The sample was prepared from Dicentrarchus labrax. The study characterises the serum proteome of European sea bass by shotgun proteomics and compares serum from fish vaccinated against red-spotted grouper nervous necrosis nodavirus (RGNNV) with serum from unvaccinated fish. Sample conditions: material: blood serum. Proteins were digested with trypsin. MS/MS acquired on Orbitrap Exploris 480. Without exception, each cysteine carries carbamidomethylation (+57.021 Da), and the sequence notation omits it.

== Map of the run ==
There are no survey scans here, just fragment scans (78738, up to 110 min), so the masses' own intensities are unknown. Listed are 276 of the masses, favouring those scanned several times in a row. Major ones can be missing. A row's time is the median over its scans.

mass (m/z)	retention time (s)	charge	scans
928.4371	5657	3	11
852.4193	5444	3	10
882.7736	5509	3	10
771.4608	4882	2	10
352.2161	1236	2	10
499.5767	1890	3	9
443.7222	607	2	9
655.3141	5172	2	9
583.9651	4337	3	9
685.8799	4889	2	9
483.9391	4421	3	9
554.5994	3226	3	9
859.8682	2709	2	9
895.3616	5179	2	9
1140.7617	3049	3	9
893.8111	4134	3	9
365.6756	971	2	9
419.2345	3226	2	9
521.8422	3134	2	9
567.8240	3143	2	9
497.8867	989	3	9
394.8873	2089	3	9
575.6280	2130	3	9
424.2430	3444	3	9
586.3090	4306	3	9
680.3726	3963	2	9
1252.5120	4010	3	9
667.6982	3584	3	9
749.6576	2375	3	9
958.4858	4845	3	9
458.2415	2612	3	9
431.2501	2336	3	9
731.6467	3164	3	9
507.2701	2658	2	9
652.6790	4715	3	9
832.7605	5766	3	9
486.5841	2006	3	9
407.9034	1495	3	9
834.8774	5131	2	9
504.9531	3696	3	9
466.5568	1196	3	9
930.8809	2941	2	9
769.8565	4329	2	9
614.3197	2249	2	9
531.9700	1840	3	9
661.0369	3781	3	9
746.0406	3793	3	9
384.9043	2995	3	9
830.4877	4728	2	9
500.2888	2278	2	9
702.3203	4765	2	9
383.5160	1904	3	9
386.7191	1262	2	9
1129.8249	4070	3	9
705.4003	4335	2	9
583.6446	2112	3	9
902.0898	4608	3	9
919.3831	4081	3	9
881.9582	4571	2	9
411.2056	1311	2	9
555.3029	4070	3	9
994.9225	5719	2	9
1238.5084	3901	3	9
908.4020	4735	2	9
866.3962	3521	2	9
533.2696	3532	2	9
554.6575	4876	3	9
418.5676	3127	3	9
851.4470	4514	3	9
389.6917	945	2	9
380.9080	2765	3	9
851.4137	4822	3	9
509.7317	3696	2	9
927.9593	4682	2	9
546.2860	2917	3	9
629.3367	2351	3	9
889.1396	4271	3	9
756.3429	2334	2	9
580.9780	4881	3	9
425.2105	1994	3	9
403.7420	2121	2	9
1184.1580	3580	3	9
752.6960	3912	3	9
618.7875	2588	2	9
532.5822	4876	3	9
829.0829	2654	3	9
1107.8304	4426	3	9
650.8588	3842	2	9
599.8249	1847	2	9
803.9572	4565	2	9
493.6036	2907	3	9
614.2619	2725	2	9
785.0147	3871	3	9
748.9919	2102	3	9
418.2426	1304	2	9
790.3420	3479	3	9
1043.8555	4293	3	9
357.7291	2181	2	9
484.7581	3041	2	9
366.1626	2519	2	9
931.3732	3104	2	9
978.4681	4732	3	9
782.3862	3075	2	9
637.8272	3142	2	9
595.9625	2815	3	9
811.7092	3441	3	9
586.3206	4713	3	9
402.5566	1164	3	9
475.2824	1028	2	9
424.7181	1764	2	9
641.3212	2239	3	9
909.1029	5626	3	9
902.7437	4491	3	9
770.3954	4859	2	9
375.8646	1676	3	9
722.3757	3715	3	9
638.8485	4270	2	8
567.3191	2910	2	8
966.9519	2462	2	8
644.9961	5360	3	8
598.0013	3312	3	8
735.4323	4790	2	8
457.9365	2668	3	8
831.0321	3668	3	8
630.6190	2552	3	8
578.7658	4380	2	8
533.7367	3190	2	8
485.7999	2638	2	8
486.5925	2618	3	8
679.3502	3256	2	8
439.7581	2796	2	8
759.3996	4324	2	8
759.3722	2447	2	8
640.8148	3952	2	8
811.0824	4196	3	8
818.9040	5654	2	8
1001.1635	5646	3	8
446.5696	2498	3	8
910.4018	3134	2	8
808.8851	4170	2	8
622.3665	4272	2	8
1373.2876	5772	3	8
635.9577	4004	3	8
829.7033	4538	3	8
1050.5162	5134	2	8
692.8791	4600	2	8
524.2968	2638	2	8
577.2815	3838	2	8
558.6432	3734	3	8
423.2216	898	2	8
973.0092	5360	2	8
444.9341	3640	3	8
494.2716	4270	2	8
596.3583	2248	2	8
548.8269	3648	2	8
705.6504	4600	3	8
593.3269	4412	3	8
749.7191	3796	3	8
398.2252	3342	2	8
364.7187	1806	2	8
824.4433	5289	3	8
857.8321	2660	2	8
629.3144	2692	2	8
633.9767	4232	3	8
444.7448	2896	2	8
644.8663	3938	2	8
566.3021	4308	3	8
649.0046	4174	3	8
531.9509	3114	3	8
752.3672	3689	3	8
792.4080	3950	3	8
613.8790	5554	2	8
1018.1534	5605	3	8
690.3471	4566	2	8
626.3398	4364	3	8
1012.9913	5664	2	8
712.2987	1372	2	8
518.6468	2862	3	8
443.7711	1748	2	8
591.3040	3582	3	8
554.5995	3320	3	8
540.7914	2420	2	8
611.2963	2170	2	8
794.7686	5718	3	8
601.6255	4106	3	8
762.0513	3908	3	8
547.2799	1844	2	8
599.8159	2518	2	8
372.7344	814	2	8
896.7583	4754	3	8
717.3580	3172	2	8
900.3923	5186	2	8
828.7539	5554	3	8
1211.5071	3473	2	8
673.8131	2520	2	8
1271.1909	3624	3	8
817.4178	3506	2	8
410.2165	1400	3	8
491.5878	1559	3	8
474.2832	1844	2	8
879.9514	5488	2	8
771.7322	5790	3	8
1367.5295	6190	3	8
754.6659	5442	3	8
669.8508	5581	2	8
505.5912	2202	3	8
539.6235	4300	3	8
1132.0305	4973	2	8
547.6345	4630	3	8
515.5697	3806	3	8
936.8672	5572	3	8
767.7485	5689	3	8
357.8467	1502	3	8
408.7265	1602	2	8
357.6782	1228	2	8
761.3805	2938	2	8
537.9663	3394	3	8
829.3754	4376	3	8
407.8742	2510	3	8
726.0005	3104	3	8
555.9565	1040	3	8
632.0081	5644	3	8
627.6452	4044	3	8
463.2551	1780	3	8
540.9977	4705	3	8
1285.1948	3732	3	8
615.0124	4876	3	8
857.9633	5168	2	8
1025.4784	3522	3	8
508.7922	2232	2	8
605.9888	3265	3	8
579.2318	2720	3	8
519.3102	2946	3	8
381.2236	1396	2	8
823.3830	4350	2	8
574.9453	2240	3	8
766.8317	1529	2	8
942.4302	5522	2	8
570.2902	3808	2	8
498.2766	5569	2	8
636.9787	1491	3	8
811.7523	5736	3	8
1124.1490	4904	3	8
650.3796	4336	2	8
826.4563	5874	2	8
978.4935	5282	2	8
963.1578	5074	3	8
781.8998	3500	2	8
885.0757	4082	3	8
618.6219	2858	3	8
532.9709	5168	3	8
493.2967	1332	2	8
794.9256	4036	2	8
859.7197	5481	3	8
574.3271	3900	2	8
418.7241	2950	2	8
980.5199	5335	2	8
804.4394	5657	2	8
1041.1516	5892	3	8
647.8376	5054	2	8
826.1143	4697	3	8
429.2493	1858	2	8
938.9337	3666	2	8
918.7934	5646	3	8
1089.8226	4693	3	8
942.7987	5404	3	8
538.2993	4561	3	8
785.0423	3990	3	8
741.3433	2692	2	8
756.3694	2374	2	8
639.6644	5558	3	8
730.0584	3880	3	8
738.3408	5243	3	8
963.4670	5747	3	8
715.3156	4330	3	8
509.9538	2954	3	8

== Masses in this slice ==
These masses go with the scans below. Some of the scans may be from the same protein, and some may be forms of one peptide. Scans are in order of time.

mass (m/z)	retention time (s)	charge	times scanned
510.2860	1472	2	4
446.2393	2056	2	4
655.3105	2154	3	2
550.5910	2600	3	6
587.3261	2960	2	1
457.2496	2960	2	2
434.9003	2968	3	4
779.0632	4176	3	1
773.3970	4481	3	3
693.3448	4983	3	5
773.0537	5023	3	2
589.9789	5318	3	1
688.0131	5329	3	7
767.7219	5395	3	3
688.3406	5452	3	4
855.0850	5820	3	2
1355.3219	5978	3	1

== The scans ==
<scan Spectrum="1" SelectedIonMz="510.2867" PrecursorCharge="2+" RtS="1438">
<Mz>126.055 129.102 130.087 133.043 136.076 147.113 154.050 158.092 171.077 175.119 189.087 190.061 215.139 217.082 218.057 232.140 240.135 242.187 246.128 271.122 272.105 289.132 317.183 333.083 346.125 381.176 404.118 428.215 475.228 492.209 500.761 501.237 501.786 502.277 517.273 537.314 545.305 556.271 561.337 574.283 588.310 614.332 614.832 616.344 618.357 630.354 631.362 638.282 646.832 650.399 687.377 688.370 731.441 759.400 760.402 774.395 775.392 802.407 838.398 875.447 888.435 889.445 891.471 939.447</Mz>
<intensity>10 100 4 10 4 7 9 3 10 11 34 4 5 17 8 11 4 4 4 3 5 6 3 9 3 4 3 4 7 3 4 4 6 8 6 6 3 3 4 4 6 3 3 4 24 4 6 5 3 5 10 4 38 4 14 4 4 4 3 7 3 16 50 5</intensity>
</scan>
Best hit: KCLGSLVSR
Est. probability: 0.99
Protein: C3/C5 convertase (LOC127363596, A0A8C4EH92)
Assigned peaks: y8 (891.471), y7 (731.441), y6 (618.357), y1 (175.119), immonium C(cam) (133.043), b2 (289.132), b2-NH3 (272.105), y5 (561.337), y1-NH3 (158.092), b2-H2O (271.122)
Probably co-isolated: SEELKTSLEQSM[Oxidation]K/3 at m/z 509.25, with y1 (147.113), b2 (217.082), b3 (346.125), y5 (638.282), y7 (838.398), y8 (939.447)

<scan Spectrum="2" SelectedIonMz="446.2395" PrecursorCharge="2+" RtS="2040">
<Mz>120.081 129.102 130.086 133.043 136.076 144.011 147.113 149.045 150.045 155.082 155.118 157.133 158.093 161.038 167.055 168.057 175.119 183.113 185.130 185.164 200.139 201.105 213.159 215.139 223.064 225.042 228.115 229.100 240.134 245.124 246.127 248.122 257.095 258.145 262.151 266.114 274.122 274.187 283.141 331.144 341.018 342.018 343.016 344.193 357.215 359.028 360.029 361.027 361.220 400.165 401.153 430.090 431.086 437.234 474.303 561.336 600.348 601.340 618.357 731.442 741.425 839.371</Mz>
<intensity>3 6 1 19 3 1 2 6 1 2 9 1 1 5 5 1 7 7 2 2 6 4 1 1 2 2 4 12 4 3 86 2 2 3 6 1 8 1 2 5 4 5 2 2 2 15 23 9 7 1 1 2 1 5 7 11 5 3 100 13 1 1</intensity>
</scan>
Compared with scan 1, this peptide measures about 128.09 Da lighter. Recurring here: scan 1's y1, y5, y6 and y7.
Best hit: CLGSLVSR
Est. probability: 0.99
Protein: C3/C5 convertase (LOC127363596, A0A8C4EH92)
Assigned peaks: y6 (618.357), a2 (246.127), a1 (133.043), y7 (731.442), y5 (561.336), b2 (274.122), y3 (361.220), y1 (175.119), y4 (474.303), y2 (262.151), y6-H2O (600.348), b3 (331.144), parent-H2O++ (437.234), internal LGS-H2O (240.134), internal LGS (258.145), y2-NH3 (245.124), y3-NH3 (344.193), y7-H2O++ (357.215), internal LV-CO (185.164), y1-NH3 (158.093), b4-H2O (400.165), internal LV (213.159)

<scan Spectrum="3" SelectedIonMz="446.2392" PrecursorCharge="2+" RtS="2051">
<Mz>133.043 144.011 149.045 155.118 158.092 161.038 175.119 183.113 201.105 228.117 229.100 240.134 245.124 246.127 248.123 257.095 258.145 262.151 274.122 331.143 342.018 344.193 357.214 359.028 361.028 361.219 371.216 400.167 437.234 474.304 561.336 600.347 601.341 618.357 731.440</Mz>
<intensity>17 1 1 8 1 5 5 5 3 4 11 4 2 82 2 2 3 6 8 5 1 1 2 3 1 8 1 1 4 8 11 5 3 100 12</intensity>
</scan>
The same precursor as scan 2 and at about the same time. Recurring here: that scan's b3, y1, y2, y3, y4, y5, y6 and y7.
Best hit: CLGSLVSR
Est. probability: 0.99
Protein: C3/C5 convertase (LOC127363596, A0A8C4EH92)
Assigned peaks: y6 (618.357), a2 (246.127), a1 (133.043), y7 (731.440), y5 (561.336), y3 (361.219), b2 (274.122), y4 (474.304), y2 (262.151), y6-H2O (600.347), b3 (331.143), y1 (175.119), parent-H2O++ (437.234), internal LGS-H2O (240.134), internal LGS (258.145), y2-NH3 (245.124), internal GSLV (357.214), y3-NH3 (344.193), b4-H2O (400.167), y1-NH3 (158.092)

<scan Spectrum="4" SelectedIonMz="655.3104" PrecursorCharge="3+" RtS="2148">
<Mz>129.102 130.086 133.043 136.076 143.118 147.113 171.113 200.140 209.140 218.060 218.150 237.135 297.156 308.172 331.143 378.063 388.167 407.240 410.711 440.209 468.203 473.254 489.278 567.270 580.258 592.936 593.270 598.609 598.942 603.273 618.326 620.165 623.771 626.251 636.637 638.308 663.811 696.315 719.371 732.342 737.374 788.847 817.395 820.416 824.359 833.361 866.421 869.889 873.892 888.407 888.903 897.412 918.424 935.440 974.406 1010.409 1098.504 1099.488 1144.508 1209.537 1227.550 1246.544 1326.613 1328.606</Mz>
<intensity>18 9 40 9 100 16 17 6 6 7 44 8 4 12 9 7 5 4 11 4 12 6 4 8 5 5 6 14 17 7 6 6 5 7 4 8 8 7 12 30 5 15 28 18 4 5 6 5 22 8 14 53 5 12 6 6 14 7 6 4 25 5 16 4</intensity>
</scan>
Best hit: GLCGLHVEYDTTERDAK
Est. probability: 0.99
Protein: C3/C5 convertase (LOC127363596, A0A8C4EH92)
Assigned peaks: a2 (143.118), y15++ (897.412), y2 (218.150), immonium C(cam) (133.043), y12++ (732.342), y14++ (817.395), y10 (1227.550), b15++ (873.892), y1-H2O (129.102), y7 (820.416), b2 (171.113), y15+++ M+1 (598.942), y1 (147.113), y11 (1326.613), y15+++ (598.609), y15-NH3++ (888.903), y9 (1098.504), internal CGLH (468.203), internal GLH (308.172), y6 (719.371), y8 (935.440), y7++ (410.711), y1-NH3 (130.086), immonium Y (136.076), b3 (331.143), b6 (638.308), y15-H2O++ (888.407), internal HV (237.135), y11++ (663.811), internal CG (218.060), b10 (1144.508), y5 (618.326), b8 (866.421), internal HV-CO (209.140), y2-H2O (200.140), y8-NH3 (918.424), b7 (737.374), b4 (388.167), y10-H2O (1209.537), b12-H2O (1328.606), internal GLHV (407.240), y4 (489.278)

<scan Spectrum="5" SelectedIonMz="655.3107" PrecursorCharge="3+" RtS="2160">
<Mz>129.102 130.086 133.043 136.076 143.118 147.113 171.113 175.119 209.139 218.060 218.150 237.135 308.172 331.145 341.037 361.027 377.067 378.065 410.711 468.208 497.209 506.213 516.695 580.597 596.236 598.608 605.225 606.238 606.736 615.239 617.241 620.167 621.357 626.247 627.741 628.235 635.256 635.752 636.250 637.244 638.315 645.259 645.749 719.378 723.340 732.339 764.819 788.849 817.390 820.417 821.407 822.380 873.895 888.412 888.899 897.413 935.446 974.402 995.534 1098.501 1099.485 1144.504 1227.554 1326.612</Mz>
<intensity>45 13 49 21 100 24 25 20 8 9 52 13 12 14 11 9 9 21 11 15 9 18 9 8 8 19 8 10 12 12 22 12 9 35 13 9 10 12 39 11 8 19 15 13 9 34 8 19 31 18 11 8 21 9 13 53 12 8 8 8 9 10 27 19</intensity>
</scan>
The same precursor as scan 4 and at about the same time. The peaks in common include scan 4's y8, y9, y10, y11, y12++, y14++, y15++ and y15+++.
Best hit: GLCGLHVEYDTTERDAK
Est. probability: 0.99
Protein: C3/C5 convertase (LOC127363596, A0A8C4EH92)
Assigned peaks: a2 (143.118), y15++ (897.413), y2 (218.150), immonium C(cam) (133.043), y1-H2O (129.102), y12++ (732.339), y14++ (817.390), y10 (1227.554), b2 (171.113), y1 (147.113), immonium Y (136.076), b15++ (873.895), y11 (1326.612), y15+++ (598.608), y7 (820.417), b3 (331.145), y1-NH3 (130.086), y6 (719.378), internal HV (237.135), y15-NH3++ (888.899), y8 (935.446), internal GLH (308.172), y7++ (410.711), b10 (1144.504), y15-H2O++ (888.412), internal CG (218.060), y12-H2O++ (723.340), y9 (1098.501), b6 (638.315), internal HV-CO (209.139)

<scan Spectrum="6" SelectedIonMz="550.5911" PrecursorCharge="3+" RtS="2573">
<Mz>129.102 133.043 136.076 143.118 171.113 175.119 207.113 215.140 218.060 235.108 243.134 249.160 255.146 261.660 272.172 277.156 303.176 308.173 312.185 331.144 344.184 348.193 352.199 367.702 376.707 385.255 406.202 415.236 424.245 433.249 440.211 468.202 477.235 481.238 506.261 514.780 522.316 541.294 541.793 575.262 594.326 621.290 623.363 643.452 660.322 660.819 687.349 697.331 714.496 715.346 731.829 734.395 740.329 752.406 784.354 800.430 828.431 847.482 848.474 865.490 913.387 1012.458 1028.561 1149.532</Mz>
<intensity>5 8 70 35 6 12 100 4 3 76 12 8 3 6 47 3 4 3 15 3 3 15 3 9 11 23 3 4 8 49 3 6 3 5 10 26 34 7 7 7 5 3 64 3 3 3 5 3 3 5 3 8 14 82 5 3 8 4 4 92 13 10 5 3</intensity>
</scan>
Relative to scan 4, the neutral mass is about 314.16 Da lighter. Recurring here: scan 4's b2 and b3. Moved by the same mass: that scan's y4 to 175.119 (y1 here), y7 to 506.261 (y4 here), y8 to 621.290 (y5 here), y9 to 784.354 (y6 here), y10 to 913.387 (y7 here).
Best hit: GLCGLHVEYDTTER
Est. probability: 0.99
Protein: C3/C5 convertase (LOC127363596, A0A8C4EH92)
Assigned peaks: immonium Y (136.076), a2 (143.118), y12++ (740.329), y7 (913.387), y1 (175.119), y8 (1012.458), y4 (506.261), immonium C(cam) (133.043), y9++ (575.262), b2 (171.113), y6 (784.354), b3 (331.144), y9 (1149.532), y5 (621.290), y11++ M+1 (660.819), y12-NH3++ (731.829), y11++ (660.322)

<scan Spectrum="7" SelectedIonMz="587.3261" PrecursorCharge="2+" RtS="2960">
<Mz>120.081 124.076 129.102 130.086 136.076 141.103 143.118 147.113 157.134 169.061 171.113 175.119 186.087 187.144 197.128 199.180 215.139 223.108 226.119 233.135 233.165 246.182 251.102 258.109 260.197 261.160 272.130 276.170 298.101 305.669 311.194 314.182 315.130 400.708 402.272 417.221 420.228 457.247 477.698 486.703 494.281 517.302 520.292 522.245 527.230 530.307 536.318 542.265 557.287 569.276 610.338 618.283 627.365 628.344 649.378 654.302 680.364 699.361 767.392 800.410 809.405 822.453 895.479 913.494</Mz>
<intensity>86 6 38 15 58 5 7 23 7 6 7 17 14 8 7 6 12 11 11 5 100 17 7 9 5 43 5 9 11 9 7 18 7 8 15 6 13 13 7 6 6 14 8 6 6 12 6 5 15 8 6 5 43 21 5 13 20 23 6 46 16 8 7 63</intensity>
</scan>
Best hit: FILTAAHCLK
Est. probability: 0.99
Protein: C3/C5 convertase (LOC127363596, A0A8C4EH92)
Assigned peaks: a2 (233.165), immonium F (120.081), y8 (913.494), y7 (800.410), b2 (261.160), y1-H2O (129.102), y1 (147.113), y6 (699.361), y1-NH3 (130.086), y4 (557.287), y3 (420.228), y8++ (457.247), internal LT (215.139), internal LT-CO (187.144), y7++ (400.708), y8-H2O (895.479), internal LT-H2O (197.128), y2 (260.197)

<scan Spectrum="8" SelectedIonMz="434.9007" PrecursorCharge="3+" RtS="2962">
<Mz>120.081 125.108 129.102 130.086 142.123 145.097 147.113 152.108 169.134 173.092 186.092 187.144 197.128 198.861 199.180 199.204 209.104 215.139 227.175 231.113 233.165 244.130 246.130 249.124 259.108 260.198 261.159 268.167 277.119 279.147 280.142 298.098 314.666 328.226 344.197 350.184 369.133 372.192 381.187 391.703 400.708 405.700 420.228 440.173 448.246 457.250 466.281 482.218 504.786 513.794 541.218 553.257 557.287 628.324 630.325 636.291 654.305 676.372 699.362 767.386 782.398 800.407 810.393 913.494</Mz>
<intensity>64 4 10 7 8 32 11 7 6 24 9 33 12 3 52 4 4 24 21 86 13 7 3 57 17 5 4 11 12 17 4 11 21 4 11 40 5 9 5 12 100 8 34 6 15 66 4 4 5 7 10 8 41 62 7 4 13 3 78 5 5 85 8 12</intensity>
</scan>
Against scan 7, this peptide measures about 129.04 Da heavier. Shared peaks include scan 7's y2, y3, y4, y6, y7, y7++, y8 and y8++.
Best hit: EFILTAAHCLK
Est. probability: 0.99
Protein: C3/C5 convertase (LOC127363596, A0A8C4EH92)
Assigned peaks: y7++ (400.708), y7 (800.407), y6 (699.362), y8++ (457.250), immonium F (120.081), y5 (628.324), a2 (249.124), internal IL-CO (199.180), y4 (557.287), y6++ (350.184), y3 (420.228), internal LT-CO (187.144), internal TA-CO (145.097), internal TA (173.092), internal LT (215.139), internal IL (227.175), y5++ (314.666), y4++ (279.147), b2-H2O (259.108), y8-H2O++ (448.246), internal FI-CO (233.165), y8 (913.494), b2 (277.119), internal LT-H2O (197.128), y7-H2O++ (391.703), y1 (147.113), internal HC (298.098), y1-H2O (129.102), b3-H2O (372.192), y9++ (513.794), y1-NH3 (130.086), internal TAA (244.130), internal AAHC (440.173), internal AHC (369.133), y2 (260.198), y9-H2O++ (504.786), y7-H2O (782.398), internal TAAH (381.187), internal FI (261.159), internal AAH (280.142), internal AH (209.104), internal AHCL (482.218), internal ILT (328.226)

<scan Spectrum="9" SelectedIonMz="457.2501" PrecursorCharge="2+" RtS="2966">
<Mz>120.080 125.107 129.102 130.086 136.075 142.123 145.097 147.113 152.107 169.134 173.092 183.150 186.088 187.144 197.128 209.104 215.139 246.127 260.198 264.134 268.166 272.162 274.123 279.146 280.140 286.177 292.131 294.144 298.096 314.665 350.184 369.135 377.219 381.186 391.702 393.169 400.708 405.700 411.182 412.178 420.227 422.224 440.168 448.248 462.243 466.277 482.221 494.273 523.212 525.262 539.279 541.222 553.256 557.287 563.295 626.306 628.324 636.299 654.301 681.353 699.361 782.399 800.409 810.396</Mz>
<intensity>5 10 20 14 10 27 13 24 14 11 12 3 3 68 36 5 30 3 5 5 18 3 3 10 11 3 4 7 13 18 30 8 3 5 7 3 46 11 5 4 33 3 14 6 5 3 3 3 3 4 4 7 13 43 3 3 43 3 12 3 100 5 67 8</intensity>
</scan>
Compared with scan 7, the neutral mass is about 260.15 Da lighter. The peaks in common include that scan's y1, y2, y3, y4, y6, y7 and y7++.
Best hit: LTAAHCLK
Est. probability: 0.98
Protein: C3/C5 convertase (LOC127363596, A0A8C4EH92)
Assigned peaks: y6 (699.361), a2 (187.144), y7 (800.409), y7++ (400.708), y4 (557.287), y5 (628.324), b2-H2O (197.128), y3 (420.227), b2 (215.139), y6++ (350.184), y1 (147.113), y1-H2O (129.102), b3-H2O (268.166), y5++ (314.665), internal AAHC (440.168), y1-NH3 (130.086), internal TA-CO (145.097), internal HC (298.096), internal TA (173.092), b6 (654.301), internal AAH (280.140), y4++ (279.146), internal AHC (369.135), y7-H2O++ (391.702), parent-H2O++ (448.248), internal TAAH (381.186), internal AH (209.104), internal HCL (411.182), y7-H2O (782.399), y2 (260.198), y4-H2O (539.279), internal CL-CO (246.127), b5 (494.273), internal CL (274.123), internal AHCL (482.221), a5 (466.277), b3 (286.177), a6 (626.306)

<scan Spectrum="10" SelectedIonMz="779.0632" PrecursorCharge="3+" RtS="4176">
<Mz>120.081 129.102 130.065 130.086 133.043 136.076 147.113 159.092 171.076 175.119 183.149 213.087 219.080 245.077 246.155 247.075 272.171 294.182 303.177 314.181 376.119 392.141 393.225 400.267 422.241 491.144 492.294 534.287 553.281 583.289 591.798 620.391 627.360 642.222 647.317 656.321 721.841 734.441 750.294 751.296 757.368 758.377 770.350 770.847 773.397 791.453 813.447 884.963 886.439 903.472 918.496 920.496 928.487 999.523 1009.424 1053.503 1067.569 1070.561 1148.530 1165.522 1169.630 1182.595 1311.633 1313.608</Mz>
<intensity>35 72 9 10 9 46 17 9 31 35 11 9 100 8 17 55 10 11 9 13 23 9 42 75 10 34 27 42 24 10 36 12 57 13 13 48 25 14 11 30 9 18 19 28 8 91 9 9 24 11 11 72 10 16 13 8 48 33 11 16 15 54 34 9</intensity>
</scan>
Best hit: QKMYPWM[Oxidation]ALVAIQNEDPRK selected as M+1
Est. probability: 0.55
Other contenders: QKM[Oxidation]YPWMALVAIQNEDPRK selected as M+1 - 0.30; QKMYPW[Oxidation]MALVAIQNEDPRK selected as M+1 - 0.05
Protein: C3/C5 convertase (LOC127363596, A0A8C4EH92)
Assigned peaks (first sequence): y3 (400.267), y1-H2O (129.102), immonium Y (136.076), b2-H2O++ (120.081), y9 (1070.561), y7 (886.439), y6 (758.377), y1 (147.113), y8 (999.523), y10 (1169.630), b9-NH3 (1148.530), y1-NH3 (130.086), immonium W (159.092)

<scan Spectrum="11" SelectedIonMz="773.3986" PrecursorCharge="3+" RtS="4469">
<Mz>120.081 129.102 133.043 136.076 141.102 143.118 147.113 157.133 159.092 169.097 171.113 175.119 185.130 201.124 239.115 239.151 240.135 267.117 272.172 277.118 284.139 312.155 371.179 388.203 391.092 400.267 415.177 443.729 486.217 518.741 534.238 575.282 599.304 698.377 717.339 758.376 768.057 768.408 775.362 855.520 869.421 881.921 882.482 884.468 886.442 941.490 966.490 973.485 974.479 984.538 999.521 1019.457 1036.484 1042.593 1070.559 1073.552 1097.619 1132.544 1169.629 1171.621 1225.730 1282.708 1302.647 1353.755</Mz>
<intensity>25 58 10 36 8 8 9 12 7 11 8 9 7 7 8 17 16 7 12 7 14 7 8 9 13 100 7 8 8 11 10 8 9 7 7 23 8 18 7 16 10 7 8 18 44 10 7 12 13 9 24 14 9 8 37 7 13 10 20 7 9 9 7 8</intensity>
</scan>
Best hit: QKMYPWMALVAIQNEDPRK
Est. probability: 0.99
Protein: C3/C5 convertase (LOC127363596, A0A8C4EH92)
Assigned peaks: y3 (400.267), y1-H2O (129.102), y7 (886.442), y9 (1070.559), immonium Y (136.076), b2-H2O++ (120.081), y8 (999.521), y6 (758.376), y10 (1169.629), y15++ (884.468), b2-H2O (239.151), b2-NH3 (240.135), internal PW (284.139), b8-NH3 (1019.457), internal AL-CO (157.133), b8++ (518.741), y7-NH3 (869.421), b4-NH3 (534.238), b9-NH3 (1132.544), internal PWMAL (599.304), y1 (147.113), b8 (1036.484), b3 (388.203), y11 (1282.708), internal PWMA (486.217), y12 (1353.755), internal VA-CO (143.118), internal VA (171.113), b9++ (575.282), y7++ (443.729), b3-NH3 (371.179), internal AL (185.130), b11-NH3 (1302.647), immonium W (159.092)

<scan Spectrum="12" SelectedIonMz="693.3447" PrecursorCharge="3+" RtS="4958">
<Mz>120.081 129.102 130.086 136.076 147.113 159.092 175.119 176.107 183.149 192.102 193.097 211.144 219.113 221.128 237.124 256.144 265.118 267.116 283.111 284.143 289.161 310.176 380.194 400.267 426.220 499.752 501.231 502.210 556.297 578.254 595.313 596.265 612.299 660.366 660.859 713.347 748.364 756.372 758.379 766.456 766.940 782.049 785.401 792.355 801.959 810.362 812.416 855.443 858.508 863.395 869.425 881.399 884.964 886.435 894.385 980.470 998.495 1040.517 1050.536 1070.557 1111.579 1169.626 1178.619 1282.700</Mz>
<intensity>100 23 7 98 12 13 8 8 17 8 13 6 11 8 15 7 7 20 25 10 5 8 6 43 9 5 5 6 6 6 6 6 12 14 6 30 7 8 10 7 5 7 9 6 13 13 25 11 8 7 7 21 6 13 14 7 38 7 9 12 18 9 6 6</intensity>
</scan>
Compared with scan 11, this peptide measures about 240.16 Da lighter. Recurring here: that scan's y1, y3, y6, y7, y9, y10 and y11.
Best hit: MYPWM[Oxidation]ALVAIQNEDPRK
Est. probability: 0.75
Other contenders: M[Oxidation]YPWMALVAIQNEDPRK - 0.20
Protein: C3/C5 convertase (LOC127363596, A0A8C4EH92)
Assigned peaks (first sequence): immonium Y (136.076), y3 (400.267), y1-H2O (129.102), a2 (267.116), y7 (886.435), immonium W (159.092), y9 (1070.557), y1 (147.113), y6 (758.379), y10 (1169.626), y1-NH3 (130.086), y11 (1282.700), y15+++ (595.313), internal PWM[Oxidation]A (502.210)

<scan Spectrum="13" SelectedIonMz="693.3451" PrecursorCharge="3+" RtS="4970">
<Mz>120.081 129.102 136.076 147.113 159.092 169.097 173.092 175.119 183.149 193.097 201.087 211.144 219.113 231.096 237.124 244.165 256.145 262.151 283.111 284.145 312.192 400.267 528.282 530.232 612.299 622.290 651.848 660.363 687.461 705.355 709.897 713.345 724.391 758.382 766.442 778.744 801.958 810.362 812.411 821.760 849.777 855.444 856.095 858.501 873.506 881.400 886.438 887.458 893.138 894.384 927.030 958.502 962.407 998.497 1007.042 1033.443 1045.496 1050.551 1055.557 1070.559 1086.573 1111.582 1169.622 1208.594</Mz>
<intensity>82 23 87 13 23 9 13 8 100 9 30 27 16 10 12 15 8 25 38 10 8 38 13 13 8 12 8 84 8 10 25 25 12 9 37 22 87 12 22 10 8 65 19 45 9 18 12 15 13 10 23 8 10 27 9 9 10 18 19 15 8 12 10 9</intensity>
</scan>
Against scan 11, the neutral mass is about 240.16 Da lighter. Recurring here: scan 11's y1, y3, y6, y7, y9 and y10.
Best hit: MYPWM[Oxidation]ALVAIQNEDPRK
Est. probability: 0.80
Other contenders: M[Oxidation]YPWMALVAIQNEDPRK - 0.10
Protein: C3/C5 convertase (LOC127363596, A0A8C4EH92)
Assigned peaks (first sequence): immonium Y (136.076), y3 (400.267), immonium W (159.092), y1-H2O (129.102), y9 (1070.559), y1 (147.113), y7 (886.438), y10 (1169.622), y6 (758.382)

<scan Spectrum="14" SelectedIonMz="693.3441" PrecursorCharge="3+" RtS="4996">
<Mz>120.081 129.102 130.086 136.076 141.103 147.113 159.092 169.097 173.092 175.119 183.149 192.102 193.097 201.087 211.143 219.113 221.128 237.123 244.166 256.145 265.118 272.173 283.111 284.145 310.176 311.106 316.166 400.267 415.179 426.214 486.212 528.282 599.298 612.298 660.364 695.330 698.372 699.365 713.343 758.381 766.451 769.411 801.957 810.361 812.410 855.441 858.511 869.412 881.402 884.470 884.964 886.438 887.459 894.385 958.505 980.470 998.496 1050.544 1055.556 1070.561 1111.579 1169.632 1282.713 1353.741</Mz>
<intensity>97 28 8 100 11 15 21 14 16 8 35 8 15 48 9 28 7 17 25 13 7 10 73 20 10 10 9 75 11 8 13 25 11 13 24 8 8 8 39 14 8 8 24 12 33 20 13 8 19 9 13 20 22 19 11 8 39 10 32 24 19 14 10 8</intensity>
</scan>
Compared with scan 11, the neutral mass is about 240.16 Da lighter. Recurring here: scan 11's y3, y6, y7, y9, y10, y11, y12 and y15++.
Best hit: M[Oxidation]YPWMALVAIQNEDPRK
Est. probability: 0.95
Protein: C3/C5 convertase (LOC127363596, A0A8C4EH92)
Assigned peaks: immonium Y (136.076), y3 (400.267), a2 (283.111), y1-H2O (129.102), y9 (1070.561), immonium W (159.092), y7 (886.438), y1 (147.113), y10 (1169.632), y6 (758.381), y15++ M+1 (884.964), internal PWMAL (599.298), internal PWM (415.179), y11 (1282.713), b2 (311.106), y15++ (884.470), internal PWMALV (698.372), y12 (1353.741), y7-NH3 (869.412), y1-NH3 (130.086)

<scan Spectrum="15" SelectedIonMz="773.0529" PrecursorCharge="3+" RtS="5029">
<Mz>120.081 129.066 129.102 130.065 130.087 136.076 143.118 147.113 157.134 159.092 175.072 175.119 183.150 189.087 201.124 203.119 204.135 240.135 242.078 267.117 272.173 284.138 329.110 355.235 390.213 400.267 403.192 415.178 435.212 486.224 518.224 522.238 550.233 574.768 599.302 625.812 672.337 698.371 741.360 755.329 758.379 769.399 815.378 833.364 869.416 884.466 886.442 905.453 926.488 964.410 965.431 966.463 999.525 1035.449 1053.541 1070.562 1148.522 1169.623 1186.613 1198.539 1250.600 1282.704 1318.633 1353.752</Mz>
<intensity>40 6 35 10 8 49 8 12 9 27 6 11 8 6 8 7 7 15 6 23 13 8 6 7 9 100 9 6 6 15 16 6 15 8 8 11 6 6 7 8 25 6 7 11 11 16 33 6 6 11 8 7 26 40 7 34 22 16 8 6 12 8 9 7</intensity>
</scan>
Relative to scan 11, the neutral mass is about 1.04 Da lighter. Recurring here: that scan's y6, y7, y8, y9, y10, y11, y12 and y15++. Shifted by that mass, divided by the ion's charge: that scan's b8 to 1035.449, b8++ to 518.224, b9++ to 574.768.
Best hit: [Gln->pyro-Glu]-QKM[Oxidation]YPWMALVAIQNEDPRK
Est. probability: 0.99
Protein: C3/C5 convertase (LOC127363596, A0A8C4EH92)
Assigned peaks: y3 (400.267), immonium Y (136.076), b8 (1035.449), y1-H2O (129.102), y9 (1070.562), y7 (886.442), immonium W (159.092), y8 (999.525), y6 (758.379), b9 (1148.522), y15++ (884.466), b8++ (518.224), y10 (1169.623), b2 (240.135), b4 (550.233), y1 (147.113), b7 (964.410), y7-NH3 (869.416), b6 (833.364), b11 (1318.633), y1-NH3 (130.087), internal PW (284.138), internal PWMAL (599.302), y11 (1282.704), b9++ (574.768), internal ALVA (355.235), y6-NH3 (741.360), y9-NH3 (1053.541), y12 (1353.752), internal PWMALV (698.371), a4 (522.238), internal PWM (415.178), y7-NH3++ (435.212)

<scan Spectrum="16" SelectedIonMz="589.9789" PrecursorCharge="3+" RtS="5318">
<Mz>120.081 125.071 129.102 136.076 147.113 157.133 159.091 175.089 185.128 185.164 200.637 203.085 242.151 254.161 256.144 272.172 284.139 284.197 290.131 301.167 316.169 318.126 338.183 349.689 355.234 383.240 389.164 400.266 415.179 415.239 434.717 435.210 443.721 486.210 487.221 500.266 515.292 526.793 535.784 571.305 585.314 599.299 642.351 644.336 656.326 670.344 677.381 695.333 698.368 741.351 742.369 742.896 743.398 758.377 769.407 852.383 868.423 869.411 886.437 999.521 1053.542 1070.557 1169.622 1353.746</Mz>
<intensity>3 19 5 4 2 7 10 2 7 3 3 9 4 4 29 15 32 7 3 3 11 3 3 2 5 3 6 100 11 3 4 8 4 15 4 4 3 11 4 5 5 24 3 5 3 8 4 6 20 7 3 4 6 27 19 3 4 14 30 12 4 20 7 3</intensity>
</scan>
Compared with scan 11, the neutral mass is about 550.26 Da lighter. Recurring here: that scan's y3, y6, y7, y7++, y8, y9, y10 and y12.
Best hit: PWMALVAIQNEDPRK
Est. probability: 0.99
Protein: C3/C5 convertase (LOC127363596, A0A8C4EH92)
Assigned peaks: y3 (400.266), b2 (284.139), y7 (886.437), a2 (256.144), y6 (758.377), b5 (599.299), y9 (1070.557), b6 (698.368), b7 (769.407), y7-NH3 (869.411), y8 (999.521), b3 (415.179), internal MAL (316.169), immonium W (159.091), internal MA (203.085), y7-NH3++ (435.210), internal ALV (284.197), y10 (1169.622), internal AL-CO (157.133), y6-NH3 (741.351), internal AL (185.128), y13++ M+1 (743.398), internal WMA (389.164), internal ALVA (355.234), y10++ (585.314), y1-H2O (129.102), y5 (644.336), a5 (571.305), y13++ (742.896), y8++ (500.266), y7-H2O++ (434.717), y9++ (535.784), internal PR (254.161), y12++ (677.381), internal IQ (242.151), y7-H2O (868.423), y7++ (443.721), y4 (515.292), y12 (1353.746), y3-NH3 (383.240), internal WM-CO (290.131), internal WM (318.126), internal MALV (415.239), y3++ (200.637), y1 (147.113), internal MA-CO (175.089)

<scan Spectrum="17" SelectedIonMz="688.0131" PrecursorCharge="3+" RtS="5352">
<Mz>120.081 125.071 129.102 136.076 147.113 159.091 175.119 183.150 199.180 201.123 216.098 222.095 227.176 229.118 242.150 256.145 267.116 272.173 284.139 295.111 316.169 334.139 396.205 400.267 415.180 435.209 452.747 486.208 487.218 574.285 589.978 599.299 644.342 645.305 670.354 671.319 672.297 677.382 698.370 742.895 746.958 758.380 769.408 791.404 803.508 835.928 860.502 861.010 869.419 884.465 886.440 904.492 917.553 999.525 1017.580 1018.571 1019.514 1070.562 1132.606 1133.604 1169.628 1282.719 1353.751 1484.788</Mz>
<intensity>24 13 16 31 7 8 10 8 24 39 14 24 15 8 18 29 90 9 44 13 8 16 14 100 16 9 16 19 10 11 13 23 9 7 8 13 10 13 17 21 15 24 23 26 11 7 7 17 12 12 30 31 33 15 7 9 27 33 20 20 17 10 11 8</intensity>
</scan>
Compared with scan 14, the neutral mass is about 15.99 Da lighter. Recurring here: that scan's y3, y6, y7, y9, y10, y11, y12 and y15++. Shifted by that mass: scan 14's b2 to 295.111.
Best hit: MYPWMALVAIQNEDPRK
Est. probability: 0.99
Protein: C3/C5 convertase (LOC127363596, A0A8C4EH92)
Assigned peaks: y3 (400.267), a2 (267.116), y9 (1070.562), immonium Y (136.076), y7 (886.440), y6 (758.380), internal PWMAL (599.299), y13++ (742.895), y10 (1169.628), internal PWMALV (698.370), internal PWM (415.180), y1-H2O (129.102), y8 (999.525), y12++ (677.382), y15+++ (589.978), b2 (295.111), y15++ (884.465), y7-NH3 (869.419), y12 (1353.751), y11 (1282.719), y5 (644.342), y7-NH3++ (435.209), immonium W (159.091), internal MAL (316.169), y13 (1484.788), y1 (147.113)

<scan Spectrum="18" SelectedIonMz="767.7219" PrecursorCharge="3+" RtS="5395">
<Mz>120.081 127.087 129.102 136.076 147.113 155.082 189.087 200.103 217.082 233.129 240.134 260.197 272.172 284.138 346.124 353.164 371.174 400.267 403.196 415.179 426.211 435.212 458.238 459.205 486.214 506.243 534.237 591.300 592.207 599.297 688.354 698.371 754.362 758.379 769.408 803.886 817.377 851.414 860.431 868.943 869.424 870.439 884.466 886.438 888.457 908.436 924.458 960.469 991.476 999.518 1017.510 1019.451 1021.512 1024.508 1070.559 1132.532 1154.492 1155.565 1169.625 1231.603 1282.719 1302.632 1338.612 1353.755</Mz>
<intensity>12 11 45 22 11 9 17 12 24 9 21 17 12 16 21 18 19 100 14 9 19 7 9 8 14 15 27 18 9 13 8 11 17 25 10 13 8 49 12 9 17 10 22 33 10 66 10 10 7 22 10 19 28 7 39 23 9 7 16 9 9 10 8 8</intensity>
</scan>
Relative to scan 15, this peptide measures about 15.99 Da lighter. Shared peaks include scan 15's y6, y7, y8, y9, y10, y11, y12 and y15++. Shifted by that mass: scan 15's b4 to 534.237, b6 to 817.377, b8 to 1019.451, b9 to 1132.532, b11 to 1302.632.
Best hit: [Gln->pyro-Glu]-QKMYPWMALVAIQNEDPRK
Est. probability: 0.99
Protein: C3/C5 convertase (LOC127363596, A0A8C4EH92)
Assigned peaks: y3 (400.267), y1-H2O (129.102), y9 (1070.559), y7 (886.438), b4 (534.237), y6 (758.379), b9 (1132.532), y8 (999.518), y15++ (884.466), immonium Y (136.076), b2 (240.134), b3 (371.174), b8 (1019.451), b3-H2O (353.164), y10 (1169.625), internal PW (284.138), a4 (506.243), internal PWMA (486.214), internal PWMAL (599.297), y1 (147.113), internal PWMALV (698.371), b11 (1302.632), internal PWM (415.179), b10 (1231.603), y11 (1282.719), y12 (1353.755), b6 (817.377), y7-NH3++ (435.212)

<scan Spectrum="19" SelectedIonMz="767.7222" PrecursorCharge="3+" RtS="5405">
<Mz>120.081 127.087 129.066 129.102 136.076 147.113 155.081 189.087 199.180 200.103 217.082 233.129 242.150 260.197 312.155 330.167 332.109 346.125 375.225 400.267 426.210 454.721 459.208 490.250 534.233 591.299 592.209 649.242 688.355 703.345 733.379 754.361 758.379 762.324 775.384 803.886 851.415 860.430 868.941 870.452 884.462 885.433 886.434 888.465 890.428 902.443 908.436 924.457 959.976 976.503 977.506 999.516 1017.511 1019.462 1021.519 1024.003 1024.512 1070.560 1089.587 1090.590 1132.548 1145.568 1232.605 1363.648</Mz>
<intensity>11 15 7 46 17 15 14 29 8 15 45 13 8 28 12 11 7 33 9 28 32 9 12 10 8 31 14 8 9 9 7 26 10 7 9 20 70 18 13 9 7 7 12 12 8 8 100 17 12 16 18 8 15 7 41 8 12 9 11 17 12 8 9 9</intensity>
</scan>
The same precursor as scan 18 and at about the same time. The peaks in common include that scan's b9, y1, y3, y6, y7, y8, y9 and y15++.
Best hit: [Gln->pyro-Glu]-QKMYPWMALVAIQNEDPRK
Est. probability: 0.90
Protein: C3/C5 convertase (LOC127363596, A0A8C4EH92)
Assigned peaks: y1-H2O (129.102), y3 (400.267), immonium Y (136.076), y1 (147.113), b9 (1132.548), y7 (886.434), y6 (758.379), y9 (1070.560), y8 (999.516), b4 (534.233), b8 (1019.462), y15++ (884.462), b15-NH3++ (885.433)

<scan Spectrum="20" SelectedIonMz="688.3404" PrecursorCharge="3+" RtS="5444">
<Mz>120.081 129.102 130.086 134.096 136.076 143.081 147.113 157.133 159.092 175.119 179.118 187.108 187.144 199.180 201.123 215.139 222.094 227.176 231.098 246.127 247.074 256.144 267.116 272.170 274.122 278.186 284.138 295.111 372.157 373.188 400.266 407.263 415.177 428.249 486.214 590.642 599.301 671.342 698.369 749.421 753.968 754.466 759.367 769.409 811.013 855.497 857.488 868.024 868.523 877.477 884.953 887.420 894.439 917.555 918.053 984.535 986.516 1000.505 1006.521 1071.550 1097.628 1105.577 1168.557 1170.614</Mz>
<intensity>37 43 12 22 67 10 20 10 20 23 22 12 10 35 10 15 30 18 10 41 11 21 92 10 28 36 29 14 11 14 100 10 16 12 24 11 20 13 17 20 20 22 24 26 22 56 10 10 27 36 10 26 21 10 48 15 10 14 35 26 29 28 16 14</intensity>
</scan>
Against scan 17, the neutral mass is about 0.98 Da heavier. Shared peaks include that scan's b2, y1 and y3. Shifted by that mass: scan 17's y6 to 759.367, y7 to 887.420, y8 to 1000.505, y9 to 1071.550, y10 to 1170.614.
Best hit: MYPWMALVAIQN[Deamidated]EDPRK
Est. probability: 0.90
Protein: C3/C5 convertase (LOC127363596, A0A8C4EH92)
Assigned peaks: y3 (400.266), a2 (267.116), immonium Y (136.076), y1-H2O (129.102), y7 (887.420), y9 (1071.550), internal PWMA (486.214), y6 (759.367), y1 (147.113), internal PWMAL (599.301), immonium W (159.092), internal PWMALV (698.369), internal PWM (415.177), y8 (1000.505), b2 (295.111), y10 (1170.614), y1-NH3 (130.086), y15++ (884.953)

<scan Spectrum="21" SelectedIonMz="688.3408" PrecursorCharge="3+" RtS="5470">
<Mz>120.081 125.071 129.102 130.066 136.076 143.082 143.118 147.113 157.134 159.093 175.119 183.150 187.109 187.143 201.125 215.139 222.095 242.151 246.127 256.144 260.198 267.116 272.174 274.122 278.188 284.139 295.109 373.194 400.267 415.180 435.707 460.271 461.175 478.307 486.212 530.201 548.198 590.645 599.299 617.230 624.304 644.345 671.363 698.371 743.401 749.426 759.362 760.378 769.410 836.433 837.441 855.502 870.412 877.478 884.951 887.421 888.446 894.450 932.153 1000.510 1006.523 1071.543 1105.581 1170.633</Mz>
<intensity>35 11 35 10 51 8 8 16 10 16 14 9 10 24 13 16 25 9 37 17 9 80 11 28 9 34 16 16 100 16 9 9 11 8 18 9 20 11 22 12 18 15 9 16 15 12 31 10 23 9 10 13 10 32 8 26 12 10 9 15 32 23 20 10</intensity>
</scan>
The same precursor as scan 20 and at about the same time. Shared peaks include scan 20's y1, y3, y6, y7, y8, y9, y10 and y15++.
Best hit: MYPWMALVAIQN[Deamidated]EDPRK
Est. probability: 0.98
Protein: C3/C5 convertase (LOC127363596, A0A8C4EH92)
Assigned peaks: y3 (400.267), a2 (267.116), immonium Y (136.076), y1-H2O (129.102), y6 (759.362), y7 (887.421), y9 (1071.543), internal PWMAL (599.299), internal PWM (415.180), y1 (147.113), immonium W (159.093), b2 (295.109), internal PWMALV (698.371), y13++ (743.401), y5 (644.345), y8 (1000.510), y7-NH3 (870.412), y10 (1170.633), y7-NH3++ (435.707), y14++ (836.433), y15++ (884.951)

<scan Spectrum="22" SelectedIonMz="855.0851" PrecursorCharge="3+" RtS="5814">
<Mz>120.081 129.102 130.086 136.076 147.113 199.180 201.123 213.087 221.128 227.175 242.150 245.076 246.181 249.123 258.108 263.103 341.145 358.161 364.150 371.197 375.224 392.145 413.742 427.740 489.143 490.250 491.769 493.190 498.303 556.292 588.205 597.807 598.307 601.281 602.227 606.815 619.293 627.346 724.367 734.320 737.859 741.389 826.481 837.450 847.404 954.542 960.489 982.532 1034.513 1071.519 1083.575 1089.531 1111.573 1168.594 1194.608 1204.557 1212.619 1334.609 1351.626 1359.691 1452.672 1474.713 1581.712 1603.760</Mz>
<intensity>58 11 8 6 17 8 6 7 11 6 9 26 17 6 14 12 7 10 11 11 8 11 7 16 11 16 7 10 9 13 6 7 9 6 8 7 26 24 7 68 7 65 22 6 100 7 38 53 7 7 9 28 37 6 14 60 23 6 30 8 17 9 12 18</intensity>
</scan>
Best hit: LRDIENLQETFDEIIDEDEVK
Est. probability: 0.99
Protein: C3/C5 convertase (LOC127363596, A0A8C4EH92)
Assigned peaks: y7 (847.404), y6 (734.320), b6 (741.389), y10 (1204.557), immonium F (120.081), b8 (982.532), y8 (960.489), b9 (1111.573), y11 (1351.626), y9 (1089.531), y5 (619.293), internal DE (245.076), b5 (627.346), b10 (1212.619), b13 (1603.760), y1 (147.113), y12 (1452.672), y2 (246.181), b7++ (427.740), y4 (490.250), b10-H2O (1194.608), internal QE (258.108), b9++ (556.292), y13 (1581.712), internal FD (263.103), internal TF-CO (221.128), internal TFD (364.150), internal DEDE (489.143), internal FDE (392.145), y1-H2O (129.102), b6++ (371.197), internal DIE (358.161), internal ETFD (493.190), b4 (498.303), b10-H2O++ M+1 (598.307), b12 (1474.713), a9 (1083.575), internal LQ (242.150), internal II-CO (199.180), y1-NH3 (130.086), b11 (1359.691), y3 (375.224), y9-H2O (1071.519), b10-H2O++ (597.807), b8++ (491.769), b12++ (737.859), a8 (954.542), b6-NH3 (724.367), b10++ (606.815), y5-H2O (601.281), internal TF (249.123), y11-NH3 (1334.609), internal II (227.175), b7-NH3 (837.450)

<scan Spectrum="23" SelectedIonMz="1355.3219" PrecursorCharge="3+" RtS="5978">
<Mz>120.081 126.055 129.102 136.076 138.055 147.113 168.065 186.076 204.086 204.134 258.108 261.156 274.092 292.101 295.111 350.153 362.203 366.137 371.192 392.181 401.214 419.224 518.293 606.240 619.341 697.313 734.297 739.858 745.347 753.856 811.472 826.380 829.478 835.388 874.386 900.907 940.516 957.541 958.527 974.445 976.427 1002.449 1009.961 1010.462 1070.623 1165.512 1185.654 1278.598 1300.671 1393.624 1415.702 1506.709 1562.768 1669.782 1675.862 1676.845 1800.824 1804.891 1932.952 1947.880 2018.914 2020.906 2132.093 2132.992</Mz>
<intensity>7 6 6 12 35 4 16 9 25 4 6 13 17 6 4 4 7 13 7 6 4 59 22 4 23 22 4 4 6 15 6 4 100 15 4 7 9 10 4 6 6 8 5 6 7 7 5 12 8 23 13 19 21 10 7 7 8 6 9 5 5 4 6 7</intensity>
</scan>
Best hit: TETQEREQYLDIYMFAIGAEIFDDDLQPLTVGTGGK
Est. probability: 0.99
Protein: C3/C5 convertase (LOC127363596, A0A8C4EH92)
Assigned peaks: y9 (829.478), y5 (419.224), y7 (619.341), b11 (1393.624), b11++ (697.313), y6 (518.293), y15 (1562.768), b12 (1506.709), b13++ (835.388), b12++ (753.856), y3 (261.156), y14 (1415.702), immonium Y (136.076), b10 (1278.598), b13 (1669.782), y10 (957.541), y10-NH3 (940.516), y19 (1932.952), b8 (1002.449), b14 (1800.824), y13 (1300.671), b14++ (900.907), y16 (1675.862), b9 (1165.512), y4 (362.203), internal IGAE (371.192), immonium F (120.081), y11 (1070.623), b16++ M+1 (1010.462), y9-H2O (811.472), internal YLD (392.181), internal QE (258.108), y1-H2O (129.102), b15++ (974.445), y17 (1804.891), b6 (745.347), b16 (2018.914), y12 (1185.654), b15 (1947.880), b16++ (1009.961), y1 (147.113), b13-H2O++ (826.380), internal YM (295.111), y2 (204.134), y5-H2O (401.214), internal MFA (350.153), b7 (874.386)

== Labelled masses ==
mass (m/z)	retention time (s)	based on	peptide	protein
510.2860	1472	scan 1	KCLGSLVSR	C3/C5 convertase (A0A8C4EH92)
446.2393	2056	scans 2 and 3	CLGSLVSR	C3/C5 convertase (A0A8C4EH92)
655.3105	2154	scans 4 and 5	GLCGLHVEYDTTERDAK	C3/C5 convertase (A0A8C4EH92)
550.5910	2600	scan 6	GLCGLHVEYDTTER	C3/C5 convertase (A0A8C4EH92)
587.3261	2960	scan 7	FILTAAHCLK	C3/C5 convertase (A0A8C4EH92)
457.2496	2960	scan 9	LTAAHCLK	C3/C5 convertase (A0A8C4EH92)
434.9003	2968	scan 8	EFILTAAHCLK	C3/C5 convertase (A0A8C4EH92)
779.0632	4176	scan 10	QKMYPWM[Oxidation]ALVAIQNEDPRK selected as M+1 (site uncertain)	C3/C5 convertase (A0A8C4EH92)
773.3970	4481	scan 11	QKMYPWMALVAIQNEDPRK	C3/C5 convertase (A0A8C4EH92)
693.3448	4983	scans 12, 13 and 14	M[Oxidation]YPWMALVAIQNEDPRK	C3/C5 convertase (A0A8C4EH92)
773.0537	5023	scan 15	[Gln->pyro-Glu]-QKM[Oxidation]YPWMALVAIQNEDPRK	C3/C5 convertase (A0A8C4EH92)
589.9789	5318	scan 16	PWMALVAIQNEDPRK	C3/C5 convertase (A0A8C4EH92)
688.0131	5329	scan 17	MYPWMALVAIQNEDPRK	C3/C5 convertase (A0A8C4EH92)
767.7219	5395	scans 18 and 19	[Gln->pyro-Glu]-QKMYPWMALVAIQNEDPRK	C3/C5 convertase (A0A8C4EH92)
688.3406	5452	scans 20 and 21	MYPWMALVAIQN[Deamidated]EDPRK	C3/C5 convertase (A0A8C4EH92)
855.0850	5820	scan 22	LRDIENLQETFDEIIDEDEVK	C3/C5 convertase (A0A8C4EH92)
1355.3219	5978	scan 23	TETQEREQYLDIYMFAIGAEIFDDDLQPLTVGTGGK	C3/C5 convertase (A0A8C4EH92)

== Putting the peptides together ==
- Scans 1, 2, 3, 4, 5, 6, 7, 8, 9, 10, 11, 12, 13, 14, 15, 16, 17, 18, 19, 20, 21, 22 and 23: 12 peptides of C3/C5 convertase (LOC127363596, A0A8C4EH92). These scans cover residues 418-453 and 458-533 of its 775 residues.